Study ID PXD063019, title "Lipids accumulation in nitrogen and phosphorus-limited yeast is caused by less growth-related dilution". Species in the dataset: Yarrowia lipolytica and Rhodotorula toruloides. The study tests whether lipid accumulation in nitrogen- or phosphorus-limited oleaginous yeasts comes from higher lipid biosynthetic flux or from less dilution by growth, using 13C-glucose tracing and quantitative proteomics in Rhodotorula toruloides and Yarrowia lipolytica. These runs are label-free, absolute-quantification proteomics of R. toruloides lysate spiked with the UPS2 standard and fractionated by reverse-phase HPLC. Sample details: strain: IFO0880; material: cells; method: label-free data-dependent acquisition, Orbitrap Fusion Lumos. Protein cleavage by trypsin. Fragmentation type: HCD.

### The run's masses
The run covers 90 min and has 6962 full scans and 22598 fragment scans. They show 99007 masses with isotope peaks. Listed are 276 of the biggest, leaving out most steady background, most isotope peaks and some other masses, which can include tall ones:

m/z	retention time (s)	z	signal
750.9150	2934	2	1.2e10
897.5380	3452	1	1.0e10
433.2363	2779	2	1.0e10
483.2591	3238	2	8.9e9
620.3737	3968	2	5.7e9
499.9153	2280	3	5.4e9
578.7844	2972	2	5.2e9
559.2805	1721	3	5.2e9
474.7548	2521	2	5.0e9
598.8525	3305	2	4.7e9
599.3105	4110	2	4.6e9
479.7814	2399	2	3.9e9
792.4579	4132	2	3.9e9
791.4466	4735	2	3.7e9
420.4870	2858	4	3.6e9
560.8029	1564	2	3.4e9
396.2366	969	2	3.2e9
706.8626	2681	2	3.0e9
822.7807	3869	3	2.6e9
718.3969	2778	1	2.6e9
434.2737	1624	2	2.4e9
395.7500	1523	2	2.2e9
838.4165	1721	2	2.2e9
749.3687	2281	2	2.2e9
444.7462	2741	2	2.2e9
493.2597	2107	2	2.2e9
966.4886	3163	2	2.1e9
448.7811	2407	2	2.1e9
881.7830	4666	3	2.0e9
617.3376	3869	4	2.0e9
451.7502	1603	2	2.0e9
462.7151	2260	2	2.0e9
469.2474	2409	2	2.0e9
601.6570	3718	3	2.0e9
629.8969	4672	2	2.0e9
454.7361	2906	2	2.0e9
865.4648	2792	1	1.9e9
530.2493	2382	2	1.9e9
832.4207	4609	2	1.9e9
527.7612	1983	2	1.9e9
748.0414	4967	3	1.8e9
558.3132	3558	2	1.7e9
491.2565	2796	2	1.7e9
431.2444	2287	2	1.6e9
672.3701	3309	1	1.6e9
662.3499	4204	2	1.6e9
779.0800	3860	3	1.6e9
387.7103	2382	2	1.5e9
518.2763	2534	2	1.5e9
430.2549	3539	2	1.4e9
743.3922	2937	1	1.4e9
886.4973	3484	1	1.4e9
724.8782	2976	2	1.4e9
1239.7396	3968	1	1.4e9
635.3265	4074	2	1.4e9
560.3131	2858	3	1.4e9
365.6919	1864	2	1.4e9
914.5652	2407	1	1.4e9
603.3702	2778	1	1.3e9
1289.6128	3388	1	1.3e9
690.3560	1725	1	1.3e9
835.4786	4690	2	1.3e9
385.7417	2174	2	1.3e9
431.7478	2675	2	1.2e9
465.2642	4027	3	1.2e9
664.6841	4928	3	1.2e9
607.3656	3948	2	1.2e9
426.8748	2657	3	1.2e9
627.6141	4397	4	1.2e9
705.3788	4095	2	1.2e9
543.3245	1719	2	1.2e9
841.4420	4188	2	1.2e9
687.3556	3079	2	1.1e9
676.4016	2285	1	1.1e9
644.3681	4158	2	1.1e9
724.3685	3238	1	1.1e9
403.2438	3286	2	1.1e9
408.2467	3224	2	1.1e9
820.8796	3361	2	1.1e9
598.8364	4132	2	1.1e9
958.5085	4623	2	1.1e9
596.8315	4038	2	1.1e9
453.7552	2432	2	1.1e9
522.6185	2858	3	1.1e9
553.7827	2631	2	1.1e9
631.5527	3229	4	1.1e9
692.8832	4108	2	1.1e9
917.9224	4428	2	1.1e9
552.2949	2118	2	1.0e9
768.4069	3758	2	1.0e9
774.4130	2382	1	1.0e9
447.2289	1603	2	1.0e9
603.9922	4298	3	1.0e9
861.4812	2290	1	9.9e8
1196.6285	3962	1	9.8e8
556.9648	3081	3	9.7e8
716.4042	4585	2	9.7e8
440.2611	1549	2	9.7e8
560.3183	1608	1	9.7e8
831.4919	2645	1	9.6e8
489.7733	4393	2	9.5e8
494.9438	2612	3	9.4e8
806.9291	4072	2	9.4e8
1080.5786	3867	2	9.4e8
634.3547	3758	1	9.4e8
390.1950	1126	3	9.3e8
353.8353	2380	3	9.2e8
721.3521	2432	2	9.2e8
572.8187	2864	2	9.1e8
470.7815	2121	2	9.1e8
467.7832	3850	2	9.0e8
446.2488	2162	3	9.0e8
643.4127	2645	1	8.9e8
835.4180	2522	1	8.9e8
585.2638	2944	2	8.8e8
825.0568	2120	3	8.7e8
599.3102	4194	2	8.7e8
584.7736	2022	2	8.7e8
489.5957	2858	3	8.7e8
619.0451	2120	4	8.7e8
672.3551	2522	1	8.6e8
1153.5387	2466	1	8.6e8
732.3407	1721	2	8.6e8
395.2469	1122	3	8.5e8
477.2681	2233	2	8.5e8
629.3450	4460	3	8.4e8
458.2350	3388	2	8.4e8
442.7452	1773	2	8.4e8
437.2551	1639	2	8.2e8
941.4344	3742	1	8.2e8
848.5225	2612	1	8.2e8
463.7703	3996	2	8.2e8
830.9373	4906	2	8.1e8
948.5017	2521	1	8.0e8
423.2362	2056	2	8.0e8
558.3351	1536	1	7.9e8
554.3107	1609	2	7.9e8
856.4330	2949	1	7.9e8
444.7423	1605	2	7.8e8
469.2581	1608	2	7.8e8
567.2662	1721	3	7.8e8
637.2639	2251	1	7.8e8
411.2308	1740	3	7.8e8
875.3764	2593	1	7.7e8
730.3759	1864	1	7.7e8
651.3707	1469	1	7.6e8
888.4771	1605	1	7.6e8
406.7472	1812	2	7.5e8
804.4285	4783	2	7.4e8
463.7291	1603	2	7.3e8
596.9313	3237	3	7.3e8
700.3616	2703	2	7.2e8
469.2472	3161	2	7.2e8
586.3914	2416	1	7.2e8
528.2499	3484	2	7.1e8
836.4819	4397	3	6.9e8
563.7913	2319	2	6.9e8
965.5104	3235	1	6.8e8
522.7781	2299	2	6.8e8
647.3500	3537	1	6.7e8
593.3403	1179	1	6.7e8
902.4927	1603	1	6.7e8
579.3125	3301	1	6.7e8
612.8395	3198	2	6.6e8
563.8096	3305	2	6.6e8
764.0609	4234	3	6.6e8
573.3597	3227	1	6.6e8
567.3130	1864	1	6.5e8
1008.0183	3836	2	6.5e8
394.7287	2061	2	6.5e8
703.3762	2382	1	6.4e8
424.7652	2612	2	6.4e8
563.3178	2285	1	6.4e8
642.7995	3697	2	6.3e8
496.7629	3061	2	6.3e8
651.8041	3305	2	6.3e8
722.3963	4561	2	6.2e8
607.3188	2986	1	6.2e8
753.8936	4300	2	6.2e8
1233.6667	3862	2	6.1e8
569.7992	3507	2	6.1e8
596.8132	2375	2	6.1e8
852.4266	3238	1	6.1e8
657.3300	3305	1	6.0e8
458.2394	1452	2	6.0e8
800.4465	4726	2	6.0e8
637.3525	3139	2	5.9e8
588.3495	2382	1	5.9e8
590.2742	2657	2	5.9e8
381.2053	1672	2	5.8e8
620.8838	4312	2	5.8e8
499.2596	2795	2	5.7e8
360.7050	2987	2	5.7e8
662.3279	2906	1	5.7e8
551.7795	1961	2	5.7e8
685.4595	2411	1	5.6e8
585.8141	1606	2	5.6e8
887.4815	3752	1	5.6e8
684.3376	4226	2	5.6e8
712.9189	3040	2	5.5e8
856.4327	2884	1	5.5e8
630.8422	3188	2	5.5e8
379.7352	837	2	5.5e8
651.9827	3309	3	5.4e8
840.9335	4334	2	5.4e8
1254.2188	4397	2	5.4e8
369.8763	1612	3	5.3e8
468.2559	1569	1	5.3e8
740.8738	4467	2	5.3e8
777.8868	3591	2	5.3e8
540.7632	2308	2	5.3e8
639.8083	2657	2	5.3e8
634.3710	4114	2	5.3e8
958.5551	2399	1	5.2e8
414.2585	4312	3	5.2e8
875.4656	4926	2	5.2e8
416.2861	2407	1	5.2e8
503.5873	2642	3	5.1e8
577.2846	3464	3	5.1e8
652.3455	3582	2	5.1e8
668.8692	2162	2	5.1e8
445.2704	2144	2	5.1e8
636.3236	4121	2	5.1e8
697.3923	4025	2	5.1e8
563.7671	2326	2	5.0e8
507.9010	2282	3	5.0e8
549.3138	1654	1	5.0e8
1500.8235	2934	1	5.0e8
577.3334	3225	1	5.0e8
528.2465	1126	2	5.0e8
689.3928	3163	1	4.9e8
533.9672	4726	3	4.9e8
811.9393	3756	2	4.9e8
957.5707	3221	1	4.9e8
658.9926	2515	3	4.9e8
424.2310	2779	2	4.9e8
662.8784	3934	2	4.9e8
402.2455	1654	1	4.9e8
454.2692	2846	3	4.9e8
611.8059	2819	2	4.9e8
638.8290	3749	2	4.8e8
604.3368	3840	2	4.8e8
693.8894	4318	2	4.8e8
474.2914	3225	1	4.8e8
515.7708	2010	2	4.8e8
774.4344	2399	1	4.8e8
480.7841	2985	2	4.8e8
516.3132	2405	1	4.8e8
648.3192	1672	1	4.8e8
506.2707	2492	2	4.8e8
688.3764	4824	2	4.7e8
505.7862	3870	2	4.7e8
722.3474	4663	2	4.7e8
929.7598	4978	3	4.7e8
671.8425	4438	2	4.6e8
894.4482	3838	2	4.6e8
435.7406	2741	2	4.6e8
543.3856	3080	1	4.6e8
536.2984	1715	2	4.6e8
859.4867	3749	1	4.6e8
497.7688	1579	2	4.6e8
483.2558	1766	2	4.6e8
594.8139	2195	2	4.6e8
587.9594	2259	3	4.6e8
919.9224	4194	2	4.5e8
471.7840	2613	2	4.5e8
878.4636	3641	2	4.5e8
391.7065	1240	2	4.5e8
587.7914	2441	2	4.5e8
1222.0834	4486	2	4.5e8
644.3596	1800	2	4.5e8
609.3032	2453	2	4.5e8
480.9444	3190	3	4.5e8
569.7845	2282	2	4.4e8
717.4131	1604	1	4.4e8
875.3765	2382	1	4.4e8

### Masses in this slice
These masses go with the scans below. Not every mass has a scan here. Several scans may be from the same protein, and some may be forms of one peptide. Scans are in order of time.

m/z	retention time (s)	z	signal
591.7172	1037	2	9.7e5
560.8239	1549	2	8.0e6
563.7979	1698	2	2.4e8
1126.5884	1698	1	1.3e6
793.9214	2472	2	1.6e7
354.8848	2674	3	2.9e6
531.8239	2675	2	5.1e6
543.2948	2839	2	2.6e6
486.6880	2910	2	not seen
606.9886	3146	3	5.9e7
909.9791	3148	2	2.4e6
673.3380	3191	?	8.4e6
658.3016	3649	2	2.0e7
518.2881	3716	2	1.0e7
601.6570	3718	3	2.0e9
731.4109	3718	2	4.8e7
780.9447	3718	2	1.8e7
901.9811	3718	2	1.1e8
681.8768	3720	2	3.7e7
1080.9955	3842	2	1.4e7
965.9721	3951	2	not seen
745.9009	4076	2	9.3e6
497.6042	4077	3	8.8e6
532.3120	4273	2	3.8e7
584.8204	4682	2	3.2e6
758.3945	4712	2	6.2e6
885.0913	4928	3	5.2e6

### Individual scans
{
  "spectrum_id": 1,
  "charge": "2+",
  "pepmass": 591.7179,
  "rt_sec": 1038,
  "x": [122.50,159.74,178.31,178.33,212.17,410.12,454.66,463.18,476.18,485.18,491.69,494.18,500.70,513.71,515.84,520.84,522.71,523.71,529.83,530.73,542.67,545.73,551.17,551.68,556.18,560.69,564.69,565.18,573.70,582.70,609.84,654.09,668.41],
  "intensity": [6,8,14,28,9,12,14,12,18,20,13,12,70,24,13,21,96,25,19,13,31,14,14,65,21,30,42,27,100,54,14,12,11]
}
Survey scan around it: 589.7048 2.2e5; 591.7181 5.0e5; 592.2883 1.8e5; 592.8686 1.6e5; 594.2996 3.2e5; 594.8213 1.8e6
Possible identities: no peptide assigned

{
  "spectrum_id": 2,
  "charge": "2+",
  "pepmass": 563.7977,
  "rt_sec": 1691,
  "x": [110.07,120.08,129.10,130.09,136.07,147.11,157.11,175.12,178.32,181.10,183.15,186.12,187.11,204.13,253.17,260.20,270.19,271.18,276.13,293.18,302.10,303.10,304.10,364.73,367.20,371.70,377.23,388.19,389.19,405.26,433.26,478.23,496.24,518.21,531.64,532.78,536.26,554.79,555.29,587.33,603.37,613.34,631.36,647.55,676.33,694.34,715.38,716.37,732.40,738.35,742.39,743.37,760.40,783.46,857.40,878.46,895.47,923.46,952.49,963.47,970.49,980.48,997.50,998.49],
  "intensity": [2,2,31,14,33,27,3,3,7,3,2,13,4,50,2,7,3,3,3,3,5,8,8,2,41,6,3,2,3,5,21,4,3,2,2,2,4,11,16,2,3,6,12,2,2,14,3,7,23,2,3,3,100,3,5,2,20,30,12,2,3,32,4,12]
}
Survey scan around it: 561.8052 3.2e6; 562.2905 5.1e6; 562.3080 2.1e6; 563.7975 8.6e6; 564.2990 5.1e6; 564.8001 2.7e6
Possible identities:
- RLYPTEYGK | 99%
Identified fragments: 129.10 y1-18 | 130.09 y1-17 | 136.07 Imm-Y | 147.11 y1 | 186.12 y2-18 | 187.11 y2-17 | 204.13 y2 | 253.17 b2-17 | 270.19 b2 | 367.20 y3 | 371.70 b6-18^2+ | 405.26 a3 | 433.26 b3 | 478.23 y4-18 | 496.24 y4 | 554.79 prec-18^2+ | 555.29 prec-17^2+ | 613.34 b5-18 | 631.36 b5 | 676.33 y6-18 | 694.34 y6 | 732.40 a6 | 742.39 b6-18 | 743.37 b6-17 | 760.40 b6 | 857.40 y7 | 895.47 a7 | 923.46 b7 | 952.49 a8 | 970.49 y8 | 980.48 b8

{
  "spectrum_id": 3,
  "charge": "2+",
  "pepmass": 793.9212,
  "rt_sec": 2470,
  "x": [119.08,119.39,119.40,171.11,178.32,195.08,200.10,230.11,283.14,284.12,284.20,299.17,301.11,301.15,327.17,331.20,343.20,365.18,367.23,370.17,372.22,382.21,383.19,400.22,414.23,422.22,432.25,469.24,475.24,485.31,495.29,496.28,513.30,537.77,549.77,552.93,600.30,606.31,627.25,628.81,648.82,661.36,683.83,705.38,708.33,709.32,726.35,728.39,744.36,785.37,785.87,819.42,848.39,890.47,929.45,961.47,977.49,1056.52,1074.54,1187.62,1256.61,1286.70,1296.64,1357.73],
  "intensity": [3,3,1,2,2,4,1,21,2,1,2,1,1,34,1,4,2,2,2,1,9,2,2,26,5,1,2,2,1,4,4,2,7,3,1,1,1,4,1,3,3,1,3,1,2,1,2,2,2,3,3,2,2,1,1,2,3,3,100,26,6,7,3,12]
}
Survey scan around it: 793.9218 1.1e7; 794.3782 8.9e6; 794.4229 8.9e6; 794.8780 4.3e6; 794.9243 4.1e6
Possible identities:
- TQAVIPSANVSSTPSK | 99%
Identified fragments: 171.11 int(AV) | 200.10 int(QA) | 230.11 b2 | 283.14 b3-18 | 284.12 b3-17 | 284.20 int(AVI) | 299.17 int(QAV) | 301.15 b3 | 331.20 y3 | 370.17 int(PSAN) | 372.22 a4 | 382.21 b4-18 | 383.19 b4-17 | 400.22 b4 | 414.23 y4-18 | 432.25 y4 | 469.24 int(PSANV) | 485.31 a5 | 495.29 b5-18 | 496.28 b5-17 | 513.30 b5 | 537.77 y11^2+ | 606.31 y6 | 705.38 y7 | 819.42 y8 | 890.47 y9 | 977.49 y10 | 1056.52 y11-18 | 1074.54 y11 | 1187.62 y12 | 1286.70 y13 | 1357.73 y14

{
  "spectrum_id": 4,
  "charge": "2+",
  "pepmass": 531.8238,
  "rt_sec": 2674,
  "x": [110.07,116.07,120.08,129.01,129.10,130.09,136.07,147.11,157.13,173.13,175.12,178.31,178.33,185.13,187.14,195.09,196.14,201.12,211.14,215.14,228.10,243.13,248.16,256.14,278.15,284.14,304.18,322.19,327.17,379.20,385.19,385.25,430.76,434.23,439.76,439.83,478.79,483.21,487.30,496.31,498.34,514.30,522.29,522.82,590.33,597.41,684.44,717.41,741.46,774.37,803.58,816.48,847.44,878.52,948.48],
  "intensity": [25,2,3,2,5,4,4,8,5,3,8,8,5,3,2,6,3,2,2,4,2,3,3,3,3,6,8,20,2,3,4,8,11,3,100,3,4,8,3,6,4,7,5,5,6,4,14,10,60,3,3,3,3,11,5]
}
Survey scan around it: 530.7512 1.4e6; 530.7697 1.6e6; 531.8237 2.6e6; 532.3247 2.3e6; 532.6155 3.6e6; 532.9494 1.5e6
Possible identities:
- ALHGSVLPLR | 99%
Identified fragments: 110.07 Imm-H | 157.13 a2 | 175.12 y1 | 185.13 b2 | 195.09 int(HG) | 211.14 int(LP) | 304.18 b3-18 | 322.19 b3 | 379.20 b4 | 385.25 y3 | 430.76 y8-18^2+ | 439.76 y8^2+ | 487.30 y9-18^2+ | 496.31 y9^2+ | 498.34 y4 | 522.82 prec-18^2+ | 597.41 y5 | 684.44 y6 | 741.46 y7 | 878.52 y8

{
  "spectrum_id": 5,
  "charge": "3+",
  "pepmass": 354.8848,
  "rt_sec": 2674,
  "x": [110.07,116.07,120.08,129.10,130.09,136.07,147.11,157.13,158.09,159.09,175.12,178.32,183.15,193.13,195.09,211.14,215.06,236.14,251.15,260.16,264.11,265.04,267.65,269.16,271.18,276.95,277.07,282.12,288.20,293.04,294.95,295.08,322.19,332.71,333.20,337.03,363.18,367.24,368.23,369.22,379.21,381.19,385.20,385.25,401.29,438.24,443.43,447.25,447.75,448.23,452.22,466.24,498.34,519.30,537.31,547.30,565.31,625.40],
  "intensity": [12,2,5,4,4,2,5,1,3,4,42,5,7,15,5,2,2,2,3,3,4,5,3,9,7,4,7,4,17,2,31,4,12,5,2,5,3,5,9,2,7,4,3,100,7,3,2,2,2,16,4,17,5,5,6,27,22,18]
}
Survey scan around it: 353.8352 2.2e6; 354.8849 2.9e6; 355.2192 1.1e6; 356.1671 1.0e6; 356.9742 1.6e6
The same neutral mass as scan 4, in a different charge state and at about the same time. The peaks in common include scan 4's b3, b4, y1, y3 and y4.
Possible identities:
- ALHGSVLPLR | 99%
Identified fragments: 110.07 Imm-H | 157.13 a2 | 158.09 y1-17 | 175.12 y1 | 183.15 int(LP-28) | 193.13 y3^2+ | 195.09 int(HG) | 211.14 int(LP) | 251.15 int(LH) | 264.11 int(HGS-18) | 271.18 y2-17 | 282.12 int(HGS) | 288.20 y2 | 322.19 b3 | 367.24 y3-18 | 368.23 y3-17 | 379.21 b4 | 381.19 int(HGSV) | 385.25 y3 | 438.24 a5 | 448.23 b5-18 | 466.24 b5 | 498.34 y4 | 537.31 a6 | 547.30 b6-18 | 565.31 b6

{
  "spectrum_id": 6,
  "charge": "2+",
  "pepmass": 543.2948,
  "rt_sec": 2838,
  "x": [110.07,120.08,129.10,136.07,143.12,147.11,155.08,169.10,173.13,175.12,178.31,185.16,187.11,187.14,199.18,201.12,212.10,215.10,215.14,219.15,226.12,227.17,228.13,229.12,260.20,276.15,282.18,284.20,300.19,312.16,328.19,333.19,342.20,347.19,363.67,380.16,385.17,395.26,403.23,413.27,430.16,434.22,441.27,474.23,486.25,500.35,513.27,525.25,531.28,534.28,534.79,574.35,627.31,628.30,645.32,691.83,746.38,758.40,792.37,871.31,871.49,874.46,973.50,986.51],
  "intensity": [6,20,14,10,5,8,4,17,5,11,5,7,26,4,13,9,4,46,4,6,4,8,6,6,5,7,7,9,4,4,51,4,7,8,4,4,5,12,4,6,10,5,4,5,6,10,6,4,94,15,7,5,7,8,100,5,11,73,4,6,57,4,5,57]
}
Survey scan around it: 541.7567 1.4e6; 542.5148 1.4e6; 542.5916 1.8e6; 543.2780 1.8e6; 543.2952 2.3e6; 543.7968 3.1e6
Possible identities:
- VDLLNPSAEK | 99%
Identified fragments: 129.10 y1-18 | 147.11 y1 | 187.11 a2 | 199.18 int(LL-28) | 201.12 int(DL-28) | 212.10 int(NP) | 215.10 b2 | 227.17 int(LL) | 228.13 int(LN) | 229.12 int(DL) | 276.15 y2 | 300.19 a3 | 328.19 b3 | 342.20 int(DLL) | 347.19 y3 | 385.17 int(PSAE) | 434.22 y4 | 441.27 b4 | 513.27 y5-18 | 531.28 y5 | 534.28 prec-18^2+ | 627.31 y6-18 | 628.30 y6-17 | 645.32 y6 | 758.40 y7 | 871.49 y8 | 986.51 y9

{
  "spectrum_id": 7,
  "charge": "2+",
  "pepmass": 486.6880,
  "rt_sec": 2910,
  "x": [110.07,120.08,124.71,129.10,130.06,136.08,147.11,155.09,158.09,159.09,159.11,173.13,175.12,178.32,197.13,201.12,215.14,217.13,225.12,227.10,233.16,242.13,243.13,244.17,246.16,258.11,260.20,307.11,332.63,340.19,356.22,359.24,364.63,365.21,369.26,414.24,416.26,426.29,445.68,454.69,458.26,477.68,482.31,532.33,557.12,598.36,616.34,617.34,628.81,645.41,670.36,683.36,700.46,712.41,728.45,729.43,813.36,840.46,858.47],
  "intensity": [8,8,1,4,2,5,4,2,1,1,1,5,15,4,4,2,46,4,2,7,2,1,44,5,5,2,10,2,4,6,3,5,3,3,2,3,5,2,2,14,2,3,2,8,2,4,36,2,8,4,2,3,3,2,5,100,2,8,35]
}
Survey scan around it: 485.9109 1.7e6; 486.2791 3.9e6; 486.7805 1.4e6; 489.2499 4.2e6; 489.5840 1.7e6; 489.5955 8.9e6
Possible identities: no peptide assigned

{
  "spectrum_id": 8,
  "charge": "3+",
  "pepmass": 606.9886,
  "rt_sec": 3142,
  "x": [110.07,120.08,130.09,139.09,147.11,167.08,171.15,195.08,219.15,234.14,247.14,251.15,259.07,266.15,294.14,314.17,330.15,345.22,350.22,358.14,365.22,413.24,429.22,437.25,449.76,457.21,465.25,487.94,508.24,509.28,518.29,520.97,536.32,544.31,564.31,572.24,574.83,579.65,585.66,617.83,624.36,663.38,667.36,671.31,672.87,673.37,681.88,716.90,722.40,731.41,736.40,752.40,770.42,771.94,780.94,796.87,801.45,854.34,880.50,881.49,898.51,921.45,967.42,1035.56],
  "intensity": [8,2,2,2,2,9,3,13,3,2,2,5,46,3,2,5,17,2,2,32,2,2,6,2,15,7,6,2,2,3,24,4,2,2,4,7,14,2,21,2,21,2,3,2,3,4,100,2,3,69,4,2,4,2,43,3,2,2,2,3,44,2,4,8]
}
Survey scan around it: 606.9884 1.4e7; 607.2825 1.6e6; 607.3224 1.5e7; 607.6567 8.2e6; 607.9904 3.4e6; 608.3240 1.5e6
Possible identities:
- (pyro)-QM(ox)VVDVLHPTRPNVSK | 99%
Identified fragments: 110.07 Imm-H | 130.09 y1-17 | 147.11 y1 | 195.08 b2-64 | 234.14 y2 | 251.15 int(LH) | 259.07 b2 | 294.14 b3-64 | 314.17 int(VVD) | 330.15 a3 | 350.22 int(VLH) | 358.14 b3 | 413.24 int(VVDV) | 429.22 a4 | 449.76 y8^2+ | 457.21 b4 | 465.25 int(DVLH) | 487.94 y13^3+ | 508.24 b5-64 | 509.28 y9-18^2+ | 518.29 y9^2+ | 520.97 y14^3+ | 544.31 y5 | 572.24 b5 | 574.83 y10^2+ | 585.66 prec-64^3+ | 624.36 y11^2+ | 671.31 b6 | 672.87 y12-18^2+ | 673.37 y12-17^2+ | 681.88 y12^2+ | 722.40 y13-18^2+ | 731.41 y13^2+ | 771.94 y14-18^2+ | 780.94 y14^2+ | 801.45 y7 | 880.50 y8-18 | 898.51 y8 | 921.45 b8 | 1035.56 y9

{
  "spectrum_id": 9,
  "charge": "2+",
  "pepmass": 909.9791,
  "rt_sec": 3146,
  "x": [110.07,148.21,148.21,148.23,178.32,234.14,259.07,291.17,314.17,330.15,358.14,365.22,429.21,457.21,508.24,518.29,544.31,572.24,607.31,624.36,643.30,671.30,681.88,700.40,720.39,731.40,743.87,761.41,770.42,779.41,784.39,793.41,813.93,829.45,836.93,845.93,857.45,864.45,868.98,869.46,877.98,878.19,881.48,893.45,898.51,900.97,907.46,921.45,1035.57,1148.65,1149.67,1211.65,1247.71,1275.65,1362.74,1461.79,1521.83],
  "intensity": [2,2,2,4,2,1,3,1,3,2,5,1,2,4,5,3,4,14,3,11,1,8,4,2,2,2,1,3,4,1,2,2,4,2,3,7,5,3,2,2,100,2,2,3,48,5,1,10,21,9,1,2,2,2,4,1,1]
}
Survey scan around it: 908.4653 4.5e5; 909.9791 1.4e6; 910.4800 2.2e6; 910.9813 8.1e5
The same neutral mass as scan 8, in a different charge state and at about the same time. The peaks in common include that scan's y2, y5, y8, y9, y9^2+, y11^2+, y12^2+ and y13^2+.
Possible identities:
- (pyro)-QM(ox)VVDVLHPTRPNVSK | 99%
Identified fragments: 110.07 Imm-H | 234.14 y2 | 259.07 b2 | 314.17 int(VVD) | 330.15 a3 | 358.14 b3 | 429.21 a4 | 457.21 b4 | 508.24 b5-64 | 518.29 y9^2+ | 544.31 y5 | 572.24 b5 | 607.31 b6-64 | 624.36 y11^2+ | 671.30 b6 | 681.88 y12^2+ | 700.40 y6 | 720.39 b7-64 | 731.40 y13^2+ | 743.87 b13^2+ | 784.39 b7 | 793.41 b14^2+ | 836.93 b15^2+ | 857.45 b8-64 | 877.98 prec-64^2+ | 881.48 y8-17 | 893.45 a8 | 898.51 y8 | 900.97 prec-18^2+ | 921.45 b8 | 1035.57 y9 | 1148.65 y10 | 1211.65 b11-64 | 1247.71 y11 | 1275.65 b11 | 1362.74 y12

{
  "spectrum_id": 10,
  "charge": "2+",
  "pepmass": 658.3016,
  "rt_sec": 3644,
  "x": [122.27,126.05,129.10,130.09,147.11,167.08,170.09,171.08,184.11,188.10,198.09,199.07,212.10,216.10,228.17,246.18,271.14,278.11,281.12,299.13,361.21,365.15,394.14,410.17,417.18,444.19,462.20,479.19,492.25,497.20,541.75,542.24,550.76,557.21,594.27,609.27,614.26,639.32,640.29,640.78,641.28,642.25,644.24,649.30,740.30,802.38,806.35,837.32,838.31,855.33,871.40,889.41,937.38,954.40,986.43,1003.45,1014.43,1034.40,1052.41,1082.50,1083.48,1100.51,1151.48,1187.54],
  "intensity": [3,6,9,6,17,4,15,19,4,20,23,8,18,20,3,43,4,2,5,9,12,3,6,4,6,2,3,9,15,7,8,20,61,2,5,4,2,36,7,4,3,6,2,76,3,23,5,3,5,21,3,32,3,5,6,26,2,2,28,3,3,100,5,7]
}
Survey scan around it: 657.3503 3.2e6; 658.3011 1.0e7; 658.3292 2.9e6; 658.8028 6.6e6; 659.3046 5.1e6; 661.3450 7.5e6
Possible identities:
- QSPNSYFMDVK | 99%
Identified fragments: 129.10 y1-18 | 130.09 y1-17 | 147.11 y1 | 184.11 int(PN-28) | 188.10 a2 | 198.09 b2-18 | 199.07 b2-17 | 212.10 int(PN) | 216.10 b2 | 228.17 y2-18 | 246.18 y2 | 281.12 int(SPN-18) | 299.13 int(SPN) | 361.21 y3 | 365.15 int(NSY) | 394.14 int(FMD) | 410.17 b4-17 | 462.20 int(PNSY) | 492.25 y4 | 497.20 b5-17 | 541.75 y9-18^2+ | 542.24 y9-17^2+ | 550.76 y9^2+ | 557.21 int(YFMD) | 594.27 y10^2+ | 609.27 int(PNSYF) | 639.32 y5 | 649.30 prec-18^2+ | 740.30 int(PNSYFM) | 802.38 y6 | 806.35 b7-18 | 871.40 y7-18 | 889.41 y7 | 937.38 b8-18 | 986.43 y8-17 | 1003.45 y8 | 1052.41 b9-18 | 1082.50 y9-18 | 1083.48 y9-17 | 1100.51 y9 | 1151.48 b10-18 | 1187.54 y10

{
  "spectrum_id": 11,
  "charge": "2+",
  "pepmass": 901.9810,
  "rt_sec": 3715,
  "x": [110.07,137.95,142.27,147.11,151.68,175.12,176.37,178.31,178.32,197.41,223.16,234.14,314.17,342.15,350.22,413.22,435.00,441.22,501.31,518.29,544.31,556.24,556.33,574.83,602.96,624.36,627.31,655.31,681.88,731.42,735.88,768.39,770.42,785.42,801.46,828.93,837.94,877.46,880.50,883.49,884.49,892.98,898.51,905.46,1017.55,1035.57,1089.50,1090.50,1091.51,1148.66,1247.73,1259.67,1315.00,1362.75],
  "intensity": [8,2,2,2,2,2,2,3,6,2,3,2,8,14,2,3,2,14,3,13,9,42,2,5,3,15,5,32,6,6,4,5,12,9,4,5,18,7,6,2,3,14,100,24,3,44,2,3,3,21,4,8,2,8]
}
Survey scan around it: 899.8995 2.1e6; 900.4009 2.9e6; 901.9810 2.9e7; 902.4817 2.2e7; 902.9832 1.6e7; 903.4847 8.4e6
Relative to scan 9, this peptide measures about 16.00 Da lighter. Recurring here: scan 9's y9, y9^2+, y10, y11, y11^2+, y12, y12^2+ and y13^2+. Moved by the same mass: scan 9's b3 to 342.15, b4 to 441.22, b5 to 556.24, b6 to 655.31, b7 to 768.39.
Possible identities:
- (pyro)-QMVVDVLHPTRPNVSK | 99%
Identified fragments: 110.07 Imm-H | 147.11 y1 | 234.14 y2 | 342.15 b3 | 350.22 int(VLH) | 413.22 a4 | 441.22 b4 | 518.29 y9^2+ | 544.31 y5 | 556.24 b5 | 574.83 y10^2+ | 624.36 y11^2+ | 627.31 a6 | 655.31 b6 | 681.88 y12^2+ | 731.42 y13^2+ | 735.88 b13^2+ | 768.39 b7 | 785.42 b14^2+ | 801.46 y7 | 828.93 b15^2+ | 877.46 a8 | 880.50 y8-18 | 892.98 prec-18^2+ | 898.51 y8 | 905.46 b8 | 1017.55 y9-18 | 1035.57 y9 | 1148.66 y10 | 1247.73 y11 | 1259.67 b11 | 1362.75 y12

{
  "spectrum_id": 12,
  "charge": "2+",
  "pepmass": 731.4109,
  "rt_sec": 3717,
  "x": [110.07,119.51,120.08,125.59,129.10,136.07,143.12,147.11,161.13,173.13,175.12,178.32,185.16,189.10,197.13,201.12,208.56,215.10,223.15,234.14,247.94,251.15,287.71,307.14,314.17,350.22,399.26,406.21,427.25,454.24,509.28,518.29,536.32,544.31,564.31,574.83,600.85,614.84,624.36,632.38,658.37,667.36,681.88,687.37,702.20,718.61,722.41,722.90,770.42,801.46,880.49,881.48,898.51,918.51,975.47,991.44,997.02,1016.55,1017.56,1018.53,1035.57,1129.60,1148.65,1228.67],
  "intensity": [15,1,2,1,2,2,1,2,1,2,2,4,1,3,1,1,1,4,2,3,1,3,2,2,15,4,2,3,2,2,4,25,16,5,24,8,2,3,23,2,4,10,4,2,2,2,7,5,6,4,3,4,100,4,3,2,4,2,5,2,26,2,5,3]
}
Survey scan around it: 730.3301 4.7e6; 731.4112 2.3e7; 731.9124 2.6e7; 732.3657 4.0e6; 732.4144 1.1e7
Relative to scan 11, the neutral mass is about 341.14 Da lighter. The two peak together, so the shorter may have broken off the longer in the ion source. Shared peaks include scan 11's y7, y8, y9, y9^2+, y10, y10^2+, y11^2+ and y12^2+. Moved by the same mass: that scan's b5 to 215.10 (b2 here), b6 to 314.17 (b3 here), b7 to 427.25 (b4 here), b8 to 564.31 (b5 here), b11 to 918.51 (b8 here).
Possible identities:
- VDVLHPTRPNVSK | 99%
Identified fragments: 110.07 Imm-H | 129.10 y1-18 | 147.11 y1 | 215.10 b2 | 223.15 int(LH-28) | 234.14 y2 | 251.15 int(LH) | 314.17 b3 | 350.22 int(VLH) | 399.26 a4 | 427.25 b4 | 509.28 y9-18^2+ | 518.29 y9^2+ | 536.32 a5 | 544.31 y5 | 564.31 b5 | 574.83 y10^2+ | 614.84 b11^2+ | 624.36 y11^2+ | 658.37 b12^2+ | 681.88 y12^2+ | 722.41 prec-18^2+ | 722.90 prec-17^2+ | 801.46 y7 | 880.49 y8-18 | 881.48 y8-17 | 898.51 y8 | 918.51 b8 | 1017.56 y9-18 | 1018.53 y9-17 | 1035.57 y9 | 1129.60 b10 | 1148.65 y10 | 1228.67 b11

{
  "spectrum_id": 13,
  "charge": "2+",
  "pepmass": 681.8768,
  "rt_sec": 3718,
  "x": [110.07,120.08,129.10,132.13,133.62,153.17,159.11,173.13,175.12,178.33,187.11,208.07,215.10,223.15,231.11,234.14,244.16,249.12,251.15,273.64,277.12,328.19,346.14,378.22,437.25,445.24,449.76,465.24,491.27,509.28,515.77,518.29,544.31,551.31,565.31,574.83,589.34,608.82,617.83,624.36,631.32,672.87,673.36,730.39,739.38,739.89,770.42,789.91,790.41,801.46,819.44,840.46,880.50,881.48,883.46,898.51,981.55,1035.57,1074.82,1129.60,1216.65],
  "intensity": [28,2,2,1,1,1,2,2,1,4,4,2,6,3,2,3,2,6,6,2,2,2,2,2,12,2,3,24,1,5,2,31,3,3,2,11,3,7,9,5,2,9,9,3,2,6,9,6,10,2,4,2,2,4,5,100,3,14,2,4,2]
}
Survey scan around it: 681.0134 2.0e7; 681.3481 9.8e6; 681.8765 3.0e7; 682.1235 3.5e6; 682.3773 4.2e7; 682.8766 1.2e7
Against scan 12, the neutral mass is about 99.07 Da lighter. The two peak together, so the shorter may have broken off the longer in the ion source. The peaks in common include scan 12's y2, y5, y7, y8, y9, y9^2+, y10^2+ and y11^2+. Moved by the same mass: that scan's b3 to 215.10 (b2 here), b4 to 328.19 (b3 here), b5 to 465.24 (b4 here), b8 to 819.44 (b7 here), b11 to 1129.60 (b10 here).
Possible identities:
- DVLHPTRPNVSK | 99%
Identified fragments: 110.07 Imm-H | 129.10 y1-18 | 187.11 a2 | 215.10 b2 | 223.15 int(LH-28) | 234.14 y2 | 251.15 int(LH) | 328.19 b3 | 437.25 a4 | 449.76 y8^2+ | 465.24 b4 | 509.28 y9-18^2+ | 515.77 b9^2+ | 518.29 y9^2+ | 544.31 y5 | 565.31 b10^2+ | 574.83 y10^2+ | 608.82 b11^2+ | 624.36 y11^2+ | 672.87 prec-18^2+ | 673.36 prec-17^2+ | 801.46 y7 | 819.44 b7 | 880.50 y8-18 | 881.48 y8-17 | 898.51 y8 | 1035.57 y9 | 1129.60 b10 | 1216.65 b11

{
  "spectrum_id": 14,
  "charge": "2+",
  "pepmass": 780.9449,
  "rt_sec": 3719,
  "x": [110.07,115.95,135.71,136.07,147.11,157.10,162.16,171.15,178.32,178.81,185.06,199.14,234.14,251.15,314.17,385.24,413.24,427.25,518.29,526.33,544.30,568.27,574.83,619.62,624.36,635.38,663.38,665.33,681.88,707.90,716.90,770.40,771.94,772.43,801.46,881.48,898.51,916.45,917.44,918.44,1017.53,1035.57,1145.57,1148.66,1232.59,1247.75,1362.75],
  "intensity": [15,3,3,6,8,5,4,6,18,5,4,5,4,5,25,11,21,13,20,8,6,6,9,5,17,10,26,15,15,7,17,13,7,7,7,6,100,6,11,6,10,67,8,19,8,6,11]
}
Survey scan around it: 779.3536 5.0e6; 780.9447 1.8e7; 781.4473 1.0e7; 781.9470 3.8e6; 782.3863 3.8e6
Compared with scan 12, this peptide measures about 99.07 Da heavier. The two peak together, so the shorter may have broken off the longer in the ion source. Recurring here: scan 12's y7, y8, y9, y9^2+, y10, y10^2+, y11^2+ and y12^2+. Moved by the same mass, divided by the ion's charge: scan 12's b2 to 314.17 (b3 here), b3 to 413.24 (b4 here), b4 to 526.33 (b5 here), b5 to 663.38 (b6 here), b12^2+ to 707.90 (b13^2+ here).
Possible identities:
- VVDVLHPTRPNVSK | 99%
Identified fragments: 110.07 Imm-H | 147.11 y1 | 171.15 a2 | 199.14 b2 | 234.14 y2 | 251.15 int(LH) | 314.17 b3 | 385.24 a4 | 413.24 b4 | 427.25 int(VDVL) | 518.29 y9^2+ | 526.33 b5 | 544.30 y5 | 574.83 y10^2+ | 624.36 y11^2+ | 663.38 b6 | 681.88 y12^2+ | 707.90 b13^2+ | 771.94 prec-18^2+ | 772.43 prec-17^2+ | 801.46 y7 | 881.48 y8-17 | 898.51 y8 | 1035.57 y9 | 1148.66 y10 | 1362.75 y12

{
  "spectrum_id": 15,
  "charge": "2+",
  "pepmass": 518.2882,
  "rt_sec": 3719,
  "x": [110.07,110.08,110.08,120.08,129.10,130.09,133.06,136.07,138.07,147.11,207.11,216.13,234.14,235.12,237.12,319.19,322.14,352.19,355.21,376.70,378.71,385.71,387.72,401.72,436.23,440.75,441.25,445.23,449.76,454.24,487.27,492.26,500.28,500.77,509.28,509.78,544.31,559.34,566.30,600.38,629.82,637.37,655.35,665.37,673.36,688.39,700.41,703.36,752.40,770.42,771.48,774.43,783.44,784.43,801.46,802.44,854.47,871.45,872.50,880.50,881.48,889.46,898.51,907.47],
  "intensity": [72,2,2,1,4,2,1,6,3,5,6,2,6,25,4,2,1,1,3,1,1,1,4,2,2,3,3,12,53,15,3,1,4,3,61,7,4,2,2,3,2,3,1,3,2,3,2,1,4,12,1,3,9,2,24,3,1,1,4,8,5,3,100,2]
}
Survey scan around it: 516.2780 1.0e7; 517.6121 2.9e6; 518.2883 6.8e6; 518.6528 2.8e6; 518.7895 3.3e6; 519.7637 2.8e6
Relative to scan 13, this peptide measures about 327.18 Da lighter. The peaks in common include scan 13's y2, y5, y7, y8 and y8^2+. Shifted by that mass, divided by the ion's charge: that scan's b7 to 492.26 (b4 here), b9^2+ to 352.19 (b6^2+ here), b10 to 802.44 (b7 here), b10^2+ to 401.72 (b7^2+ here), b11 to 889.46 (b8 here).
Possible identities:
- HPTRPNVSK | 99%
Identified fragments: 110.07 Imm-H | 129.10 y1-18 | 130.09 y1-17 | 147.11 y1 | 216.13 y2-18 | 234.14 y2 | 235.12 b2 | 352.19 b6^2+ | 355.21 int(PTR) | 401.72 b7^2+ | 436.23 b8-18^2+ | 440.75 y8-18^2+ | 441.25 y8-17^2+ | 445.23 b8^2+ | 449.76 y8^2+ | 492.26 b4 | 509.28 prec-18^2+ | 509.78 prec-17^2+ | 544.31 y5 | 566.30 int(PTRPN) | 665.37 int(PTRPNV) | 700.41 y6 | 703.36 b6 | 774.43 a7 | 783.44 y7-18 | 784.43 b7-18 | 801.46 y7 | 802.44 b7 | 871.45 b8-18 | 880.50 y8-18 | 881.48 y8-17 | 889.46 b8 | 898.51 y8

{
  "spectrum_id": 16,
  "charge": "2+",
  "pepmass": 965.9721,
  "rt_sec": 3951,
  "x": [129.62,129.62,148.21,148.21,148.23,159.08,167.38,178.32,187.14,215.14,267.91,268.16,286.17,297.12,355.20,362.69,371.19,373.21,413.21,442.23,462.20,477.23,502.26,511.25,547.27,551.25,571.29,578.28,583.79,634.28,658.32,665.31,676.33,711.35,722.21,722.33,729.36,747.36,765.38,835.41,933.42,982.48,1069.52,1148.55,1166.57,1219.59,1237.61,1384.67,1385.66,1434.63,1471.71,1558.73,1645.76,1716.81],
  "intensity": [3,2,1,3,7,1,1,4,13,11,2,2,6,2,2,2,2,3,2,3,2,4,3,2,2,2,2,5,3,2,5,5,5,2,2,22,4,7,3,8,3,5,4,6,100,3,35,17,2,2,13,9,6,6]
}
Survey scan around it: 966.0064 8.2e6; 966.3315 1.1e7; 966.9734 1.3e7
Possible identities:
- TLASSSFAPSFIGSTGGESK | 99%
Identified fragments: 159.08 int(AS) | 187.14 a2 | 215.14 b2 | 268.16 b3-18 | 286.17 b3 | 355.20 b4-18 | 373.21 b4 | 442.23 b5-18 | 477.23 y5 | 502.26 int(PSFIG) | 547.27 b6 | 578.28 y6 | 583.79 y12^2+ | 665.31 y7 | 676.33 b7-18 | 722.33 y8 | 747.36 b8-18 | 765.38 b8 | 835.41 y9 | 982.48 y10 | 1069.52 y11 | 1148.55 y12-18 | 1166.57 y12 | 1219.59 y13-18 | 1237.61 y13 | 1384.67 y14 | 1471.71 y15 | 1558.73 y16 | 1645.76 y17 | 1716.81 y18

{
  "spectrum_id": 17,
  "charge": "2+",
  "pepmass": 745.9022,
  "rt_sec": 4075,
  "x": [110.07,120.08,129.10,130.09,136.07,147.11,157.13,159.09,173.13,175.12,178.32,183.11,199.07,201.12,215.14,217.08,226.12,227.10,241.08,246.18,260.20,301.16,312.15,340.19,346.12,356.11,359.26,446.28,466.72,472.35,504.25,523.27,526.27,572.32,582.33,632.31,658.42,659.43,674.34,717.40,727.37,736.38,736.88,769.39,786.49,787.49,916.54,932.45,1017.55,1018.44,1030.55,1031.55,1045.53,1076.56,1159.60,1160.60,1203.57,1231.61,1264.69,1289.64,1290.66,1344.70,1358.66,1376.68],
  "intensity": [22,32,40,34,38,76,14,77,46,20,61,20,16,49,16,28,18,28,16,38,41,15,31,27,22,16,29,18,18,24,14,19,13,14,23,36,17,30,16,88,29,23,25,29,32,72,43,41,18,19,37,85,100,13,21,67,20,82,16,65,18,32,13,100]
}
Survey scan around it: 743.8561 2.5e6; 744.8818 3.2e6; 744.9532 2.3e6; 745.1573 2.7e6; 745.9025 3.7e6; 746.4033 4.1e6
Possible identities:
- SGRPELEYLWLK | 99%
Identified fragments: 129.10 y1-18 | 130.09 y1-17 | 136.07 Imm-Y | 147.11 y1 | 159.09 Imm-W | 260.20 y2 | 301.16 b3 | 340.19 int(PEL) | 446.28 y3 | 466.72 b8^2+ | 523.27 b9^2+ | 769.39 b7 | 932.45 b8 | 1045.53 b9 | 1076.56 y8-17 | 1231.61 b10 | 1344.70 b11

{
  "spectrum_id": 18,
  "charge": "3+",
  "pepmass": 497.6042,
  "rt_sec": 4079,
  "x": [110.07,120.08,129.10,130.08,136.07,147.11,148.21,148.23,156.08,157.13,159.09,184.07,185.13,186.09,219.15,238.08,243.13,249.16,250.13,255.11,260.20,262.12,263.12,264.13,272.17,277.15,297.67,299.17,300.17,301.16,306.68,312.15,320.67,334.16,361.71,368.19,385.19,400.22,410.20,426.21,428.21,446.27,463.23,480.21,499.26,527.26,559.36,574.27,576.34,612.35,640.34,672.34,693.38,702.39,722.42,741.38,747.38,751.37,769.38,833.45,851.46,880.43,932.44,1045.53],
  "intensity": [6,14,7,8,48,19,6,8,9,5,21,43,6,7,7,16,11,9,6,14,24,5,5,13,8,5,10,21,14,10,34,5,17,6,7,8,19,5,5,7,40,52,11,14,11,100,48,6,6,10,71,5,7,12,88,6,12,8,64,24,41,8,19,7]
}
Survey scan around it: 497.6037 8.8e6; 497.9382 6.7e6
The same neutral mass as scan 17, at another charge and at about the same time. Recurring here: that scan's b3, b7, b8, b9, y1, y2 and y3.
Possible identities:
- SGRPELEYLWLK | 99%
Identified fragments: 129.10 y1-18 | 130.08 y1-17 | 136.07 Imm-Y | 147.11 y1 | 159.09 Imm-W | 243.13 int(EL) | 249.16 int(YL-28) | 260.20 y2 | 264.13 b5^2+ | 272.17 int(LW-28) | 277.15 int(YL) | 300.17 int(LW) | 301.16 b3 | 320.67 b6^2+ | 361.71 y5^2+ | 385.19 b7^2+ | 446.27 y3 | 463.23 int(YLW) | 499.26 a5 | 527.26 b5 | 559.36 y4 | 612.35 a6 | 640.34 b6 | 693.38 y11-18^2+ | 702.39 y11^2+ | 722.42 y5 | 741.38 a7 | 751.37 b7-18 | 769.38 b7 | 833.45 y6-18 | 851.46 y6 | 932.44 b8 | 1045.53 b9

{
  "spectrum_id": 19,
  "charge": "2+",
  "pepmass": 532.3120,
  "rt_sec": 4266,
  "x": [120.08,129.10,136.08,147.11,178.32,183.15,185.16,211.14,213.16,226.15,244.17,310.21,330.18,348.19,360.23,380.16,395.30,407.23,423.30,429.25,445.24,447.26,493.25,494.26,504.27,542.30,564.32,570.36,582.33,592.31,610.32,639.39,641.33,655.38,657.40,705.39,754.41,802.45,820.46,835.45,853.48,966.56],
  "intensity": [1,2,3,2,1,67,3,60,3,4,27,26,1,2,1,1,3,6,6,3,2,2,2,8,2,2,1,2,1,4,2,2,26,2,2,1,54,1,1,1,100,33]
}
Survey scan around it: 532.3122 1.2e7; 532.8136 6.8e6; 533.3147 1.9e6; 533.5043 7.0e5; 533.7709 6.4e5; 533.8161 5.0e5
Possible identities:
- PLVIFSYPK | 99%
Identified fragments: 120.08 Imm-F | 129.10 y1-18 | 136.08 Imm-Y | 147.11 y1 | 183.15 a2 | 185.16 int(LV-28) | 211.14 b2 | 213.16 int(LV) | 226.15 y2-18 | 244.17 y2 | 310.21 b3 | 330.18 int(IFS-18) | 348.19 int(IFS) | 360.23 int(VIF) | 395.30 a4 | 407.23 y3 | 423.30 b4 | 447.26 int(VIFS) | 494.26 y4 | 570.36 b5 | 639.39 b6-18 | 641.33 y5 | 657.40 b6 | 754.41 y6 | 802.45 b7-18 | 820.46 b7 | 853.48 y7 | 966.56 y8

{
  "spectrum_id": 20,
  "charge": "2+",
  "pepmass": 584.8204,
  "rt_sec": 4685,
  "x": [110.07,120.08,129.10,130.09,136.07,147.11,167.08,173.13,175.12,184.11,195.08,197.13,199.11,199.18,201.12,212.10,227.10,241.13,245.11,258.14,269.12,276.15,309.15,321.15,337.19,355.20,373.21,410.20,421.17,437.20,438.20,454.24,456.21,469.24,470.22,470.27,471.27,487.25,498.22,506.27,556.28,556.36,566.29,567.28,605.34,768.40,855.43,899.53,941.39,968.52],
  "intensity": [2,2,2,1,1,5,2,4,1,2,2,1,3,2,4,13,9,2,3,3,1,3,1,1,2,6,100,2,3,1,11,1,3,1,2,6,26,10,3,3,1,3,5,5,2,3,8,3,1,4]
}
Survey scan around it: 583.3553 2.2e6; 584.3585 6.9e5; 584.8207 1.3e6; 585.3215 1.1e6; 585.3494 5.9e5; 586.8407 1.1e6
Possible identities:
- SLLSYVSPFR | 90%
Identified fragments: 120.08 Imm-F | 136.07 Imm-Y | 173.13 a2 | 175.12 y1 | 201.12 b2 | 506.27 y4 | 605.34 y5 | 768.40 y6 | 855.43 y7 | 968.52 y8

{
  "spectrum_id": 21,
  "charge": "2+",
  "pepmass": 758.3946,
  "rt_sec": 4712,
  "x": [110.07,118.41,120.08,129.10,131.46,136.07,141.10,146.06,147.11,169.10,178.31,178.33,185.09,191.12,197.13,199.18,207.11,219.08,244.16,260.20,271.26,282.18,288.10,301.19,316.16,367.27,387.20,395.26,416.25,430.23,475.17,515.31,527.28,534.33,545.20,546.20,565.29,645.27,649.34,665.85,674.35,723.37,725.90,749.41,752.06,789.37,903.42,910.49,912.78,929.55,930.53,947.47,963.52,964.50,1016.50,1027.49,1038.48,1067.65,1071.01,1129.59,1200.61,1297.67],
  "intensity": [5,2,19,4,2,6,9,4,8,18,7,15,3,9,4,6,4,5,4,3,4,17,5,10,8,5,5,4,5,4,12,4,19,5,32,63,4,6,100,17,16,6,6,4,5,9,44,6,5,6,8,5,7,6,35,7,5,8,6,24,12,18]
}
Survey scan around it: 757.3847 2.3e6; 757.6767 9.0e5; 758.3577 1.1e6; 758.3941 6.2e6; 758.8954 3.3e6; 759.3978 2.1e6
Possible identities:
- AFPALINDFPEGPK | 99%
Identified fragments: 120.08 Imm-F | 129.10 y1-18 | 141.10 int(PA-28) | 147.11 y1 | 169.10 int(PA) | 191.12 a2 | 244.16 y2 | 282.18 int(PAL) | 301.19 y3 | 316.16 b3 | 387.20 b4 | 395.26 int(PALI) | 430.23 y4 | 527.28 y5 | 565.29 y10^2+ | 649.34 y12^2+ | 674.35 y6 | 789.37 y7 | 903.42 y8 | 1016.50 y9 | 1129.59 y10 | 1200.61 y11 | 1297.67 y12

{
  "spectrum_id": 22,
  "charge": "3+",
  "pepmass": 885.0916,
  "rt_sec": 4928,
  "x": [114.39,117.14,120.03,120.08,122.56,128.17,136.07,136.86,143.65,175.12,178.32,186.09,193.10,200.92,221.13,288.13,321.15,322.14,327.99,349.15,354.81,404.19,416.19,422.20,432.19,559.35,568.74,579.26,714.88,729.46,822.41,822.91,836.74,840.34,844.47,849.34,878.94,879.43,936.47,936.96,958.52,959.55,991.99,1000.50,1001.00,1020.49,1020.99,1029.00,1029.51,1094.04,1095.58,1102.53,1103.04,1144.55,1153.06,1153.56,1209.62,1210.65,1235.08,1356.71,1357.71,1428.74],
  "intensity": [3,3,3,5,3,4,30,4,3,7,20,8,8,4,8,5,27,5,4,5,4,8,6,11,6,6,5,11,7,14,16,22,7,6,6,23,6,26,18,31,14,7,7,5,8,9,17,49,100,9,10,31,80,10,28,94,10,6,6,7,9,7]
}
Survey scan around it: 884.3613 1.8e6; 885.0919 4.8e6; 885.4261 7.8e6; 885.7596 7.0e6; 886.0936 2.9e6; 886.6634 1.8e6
Possible identities:
- GAGYTFGQDISEAFNHNN(deam)GLTLVAR | 98%
Identified fragments: 120.08 Imm-F | 136.07 Imm-Y | 175.12 y1 | 186.09 b3 | 321.15 a4 | 322.14 int(GYT) | 349.15 b4 | 432.19 b5-18 | 559.35 y5 | 579.26 b6-18 | 729.46 y7 | 822.41 y15^2+ | 822.91 y15^2+ isotope | 844.47 y8 | 878.94 y16^2+ | 879.43 prec-17^3+ | 936.47 y17^2+ | 936.96 y17^2+ isotope | 958.52 y9 | 991.99 y18-17^2+ | 1000.50 y18^2+ | 1001.00 y18^2+ isotope | 1020.49 y19-17^2+ | 1020.99 y19-17^2+ isotope | 1029.00 y19^2+ | 1029.51 y19^2+ isotope | 1094.04 y20-17^2+ | 1095.58 y10 | 1102.53 y20^2+ | 1144.55 y21-17^2+ | 1153.06 y21^2+ | 1209.62 y11 | 1356.71 y12 | 1357.71 y12 isotope

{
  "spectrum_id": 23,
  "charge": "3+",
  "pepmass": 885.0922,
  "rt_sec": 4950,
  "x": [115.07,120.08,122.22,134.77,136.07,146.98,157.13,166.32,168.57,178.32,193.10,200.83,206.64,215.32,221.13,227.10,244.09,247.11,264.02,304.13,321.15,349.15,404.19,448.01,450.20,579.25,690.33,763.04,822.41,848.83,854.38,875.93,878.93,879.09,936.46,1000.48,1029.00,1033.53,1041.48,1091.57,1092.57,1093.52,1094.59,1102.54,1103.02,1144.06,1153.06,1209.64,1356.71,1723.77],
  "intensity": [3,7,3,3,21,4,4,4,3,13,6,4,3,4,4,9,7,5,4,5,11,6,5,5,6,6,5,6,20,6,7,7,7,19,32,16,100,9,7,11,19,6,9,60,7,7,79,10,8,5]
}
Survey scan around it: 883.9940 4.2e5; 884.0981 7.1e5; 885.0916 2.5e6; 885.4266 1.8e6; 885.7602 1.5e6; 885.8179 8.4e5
Same precursor as scan 22 and at about the same time. A modification may sit on another residue here, which would move the fragments between the two sites. Shared peaks include scan 22's y11, y12, y15^2+, y17^2+, y18^2+, y19^2+, y20^2+ and y21^2+.
Possible identities:
- GAGYTFGQDISEAFN(deam)HNNGLTLVAR | 60%
- GAGYTFGQDISEAFNHNN(deam)GLTLVAR | 25%
- GAGYTFGQDISEAFNHN(deam)NGLTLVAR | 5%
Identified fragments (best match): 120.08 Imm-F | 136.07 Imm-Y | 244.09 int(QD) | 321.15 a4 | 349.15 b4 | 450.20 b5 | 579.25 b6-18 | 822.41 y15^2+ | 879.09 prec-18^3+ | 936.46 y17^2+ | 1000.48 y18^2+ | 1029.00 y19^2+ | 1093.52 y20-18^2+ | 1094.59 y10 | 1102.54 y20^2+ | 1144.06 y21-18^2+ | 1153.06 y21^2+ | 1209.64 y11 | 1356.71 y12

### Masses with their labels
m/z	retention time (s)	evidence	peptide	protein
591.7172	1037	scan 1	unlabelled	-
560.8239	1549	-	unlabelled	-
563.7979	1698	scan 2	RLYPTEYGK	FGENESH: predicted gene_10.144 protein (A0A0K3CQI0)
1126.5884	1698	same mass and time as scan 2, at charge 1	RLYPTEYGK	FGENESH: predicted gene_10.144 protein (A0A0K3CQI0)
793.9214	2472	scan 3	TQAVIPSANVSSTPSK	protein-tyrosine-phosphatase (A0A2T0A3E2)
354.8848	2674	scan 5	ALHGSVLPLR	FGENESH: predicted gene_8.469 protein (A0A0K3CIG6)
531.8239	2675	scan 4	ALHGSVLPLR	FGENESH: predicted gene_8.469 protein (A0A0K3CIG6)
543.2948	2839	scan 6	VDLLNPSAEK	40S ribosomal protein S27 (A0A2T0A997)
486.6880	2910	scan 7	unlabelled	-
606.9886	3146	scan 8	(pyro)-QM(ox)VVDVLHPTRPNVSK	RHTO0S01e07228g1_1 (A0A061AKE7)
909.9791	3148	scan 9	(pyro)-QM(ox)VVDVLHPTRPNVSK	RHTO0S01e07228g1_1 (A0A061AKE7)
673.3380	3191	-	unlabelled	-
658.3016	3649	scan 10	QSPNSYFMDVK	40S ribosomal protein S27 (A0A2T0A997)
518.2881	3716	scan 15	HPTRPNVSK	RHTO0S01e07228g1_1 (A0A061AKE7)
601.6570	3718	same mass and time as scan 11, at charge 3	(pyro)-QMVVDVLHPTRPNVSK	RHTO0S01e07228g1_1 (A0A061AKE7)
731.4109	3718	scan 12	VDVLHPTRPNVSK	RHTO0S01e07228g1_1 (A0A061AKE7)
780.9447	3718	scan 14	VVDVLHPTRPNVSK	RHTO0S01e07228g1_1 (A0A061AKE7)
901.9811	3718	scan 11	(pyro)-QMVVDVLHPTRPNVSK	RHTO0S01e07228g1_1 (A0A061AKE7)
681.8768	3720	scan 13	DVLHPTRPNVSK	RHTO0S01e07228g1_1 (A0A061AKE7)
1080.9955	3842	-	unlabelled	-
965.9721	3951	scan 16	TLASSSFAPSFIGSTGGESK	Proteophosphoglycan ppg4 (A0A2T0AEJ5)
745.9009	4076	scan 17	SGRPELEYLWLK	protein-tyrosine-phosphatase (A0A2T0A3E2)
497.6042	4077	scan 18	SGRPELEYLWLK	protein-tyrosine-phosphatase (A0A2T0A3E2)
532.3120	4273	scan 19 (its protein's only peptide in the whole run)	PLVIFSYPK	thioredoxin-dependent peroxiredoxin (A0A061AT10) (rests on one peptide)
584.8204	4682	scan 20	SLLSYVSPFR	FGENESH: predicted gene_8.469 protein (A0A0K3CIG6)
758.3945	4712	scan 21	AFPALINDFPEGPK	FGENESH: predicted gene_10.144 protein (A0A0K3CQI0)
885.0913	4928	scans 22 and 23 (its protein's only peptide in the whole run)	GAGYTFGQDISEAFNHNN(deam)GLTLVAR	Serine/threonine-protein phosphatase (A0A061AM61) (rests on one peptide)

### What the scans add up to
- Scans 2 and 21: 2 peptides of FGENESH: predicted gene_10.144 protein (FGENESH: predicted gene_10.144, A0A0K3CQI0). These scans cover residues 54-62 and 403-416 of its 492 residues.
- Scans 3, 17 and 18: 2 peptides of protein-tyrosine-phosphatase (AAT19DRAFT_16437, A0A2T0A3E2). These scans cover residues 393-408 and 509-520 of its 970 residues.
- Scans 4, 5 and 20: 2 peptides of FGENESH: predicted gene_8.469 protein (FGENESH: predicted gene_8.469, A0A0K3CIG6). These scans cover residues 38-47 and 87-96 of its 745 residues.
- Scans 6 and 10: 2 peptides of 40S ribosomal protein S27 (AAT19DRAFT_14937, A0A2T0A997). These scans cover residues 9-18 and 30-40 of its 87 residues.
- Scans 8, 9, 11, 12, 13, 14 and 15: 5 peptides of RHTO0S01e07228g1_1 (AAT19DRAFT_9351, A0A061AKE7). These scans cover residues 24-39 of its 134 residues.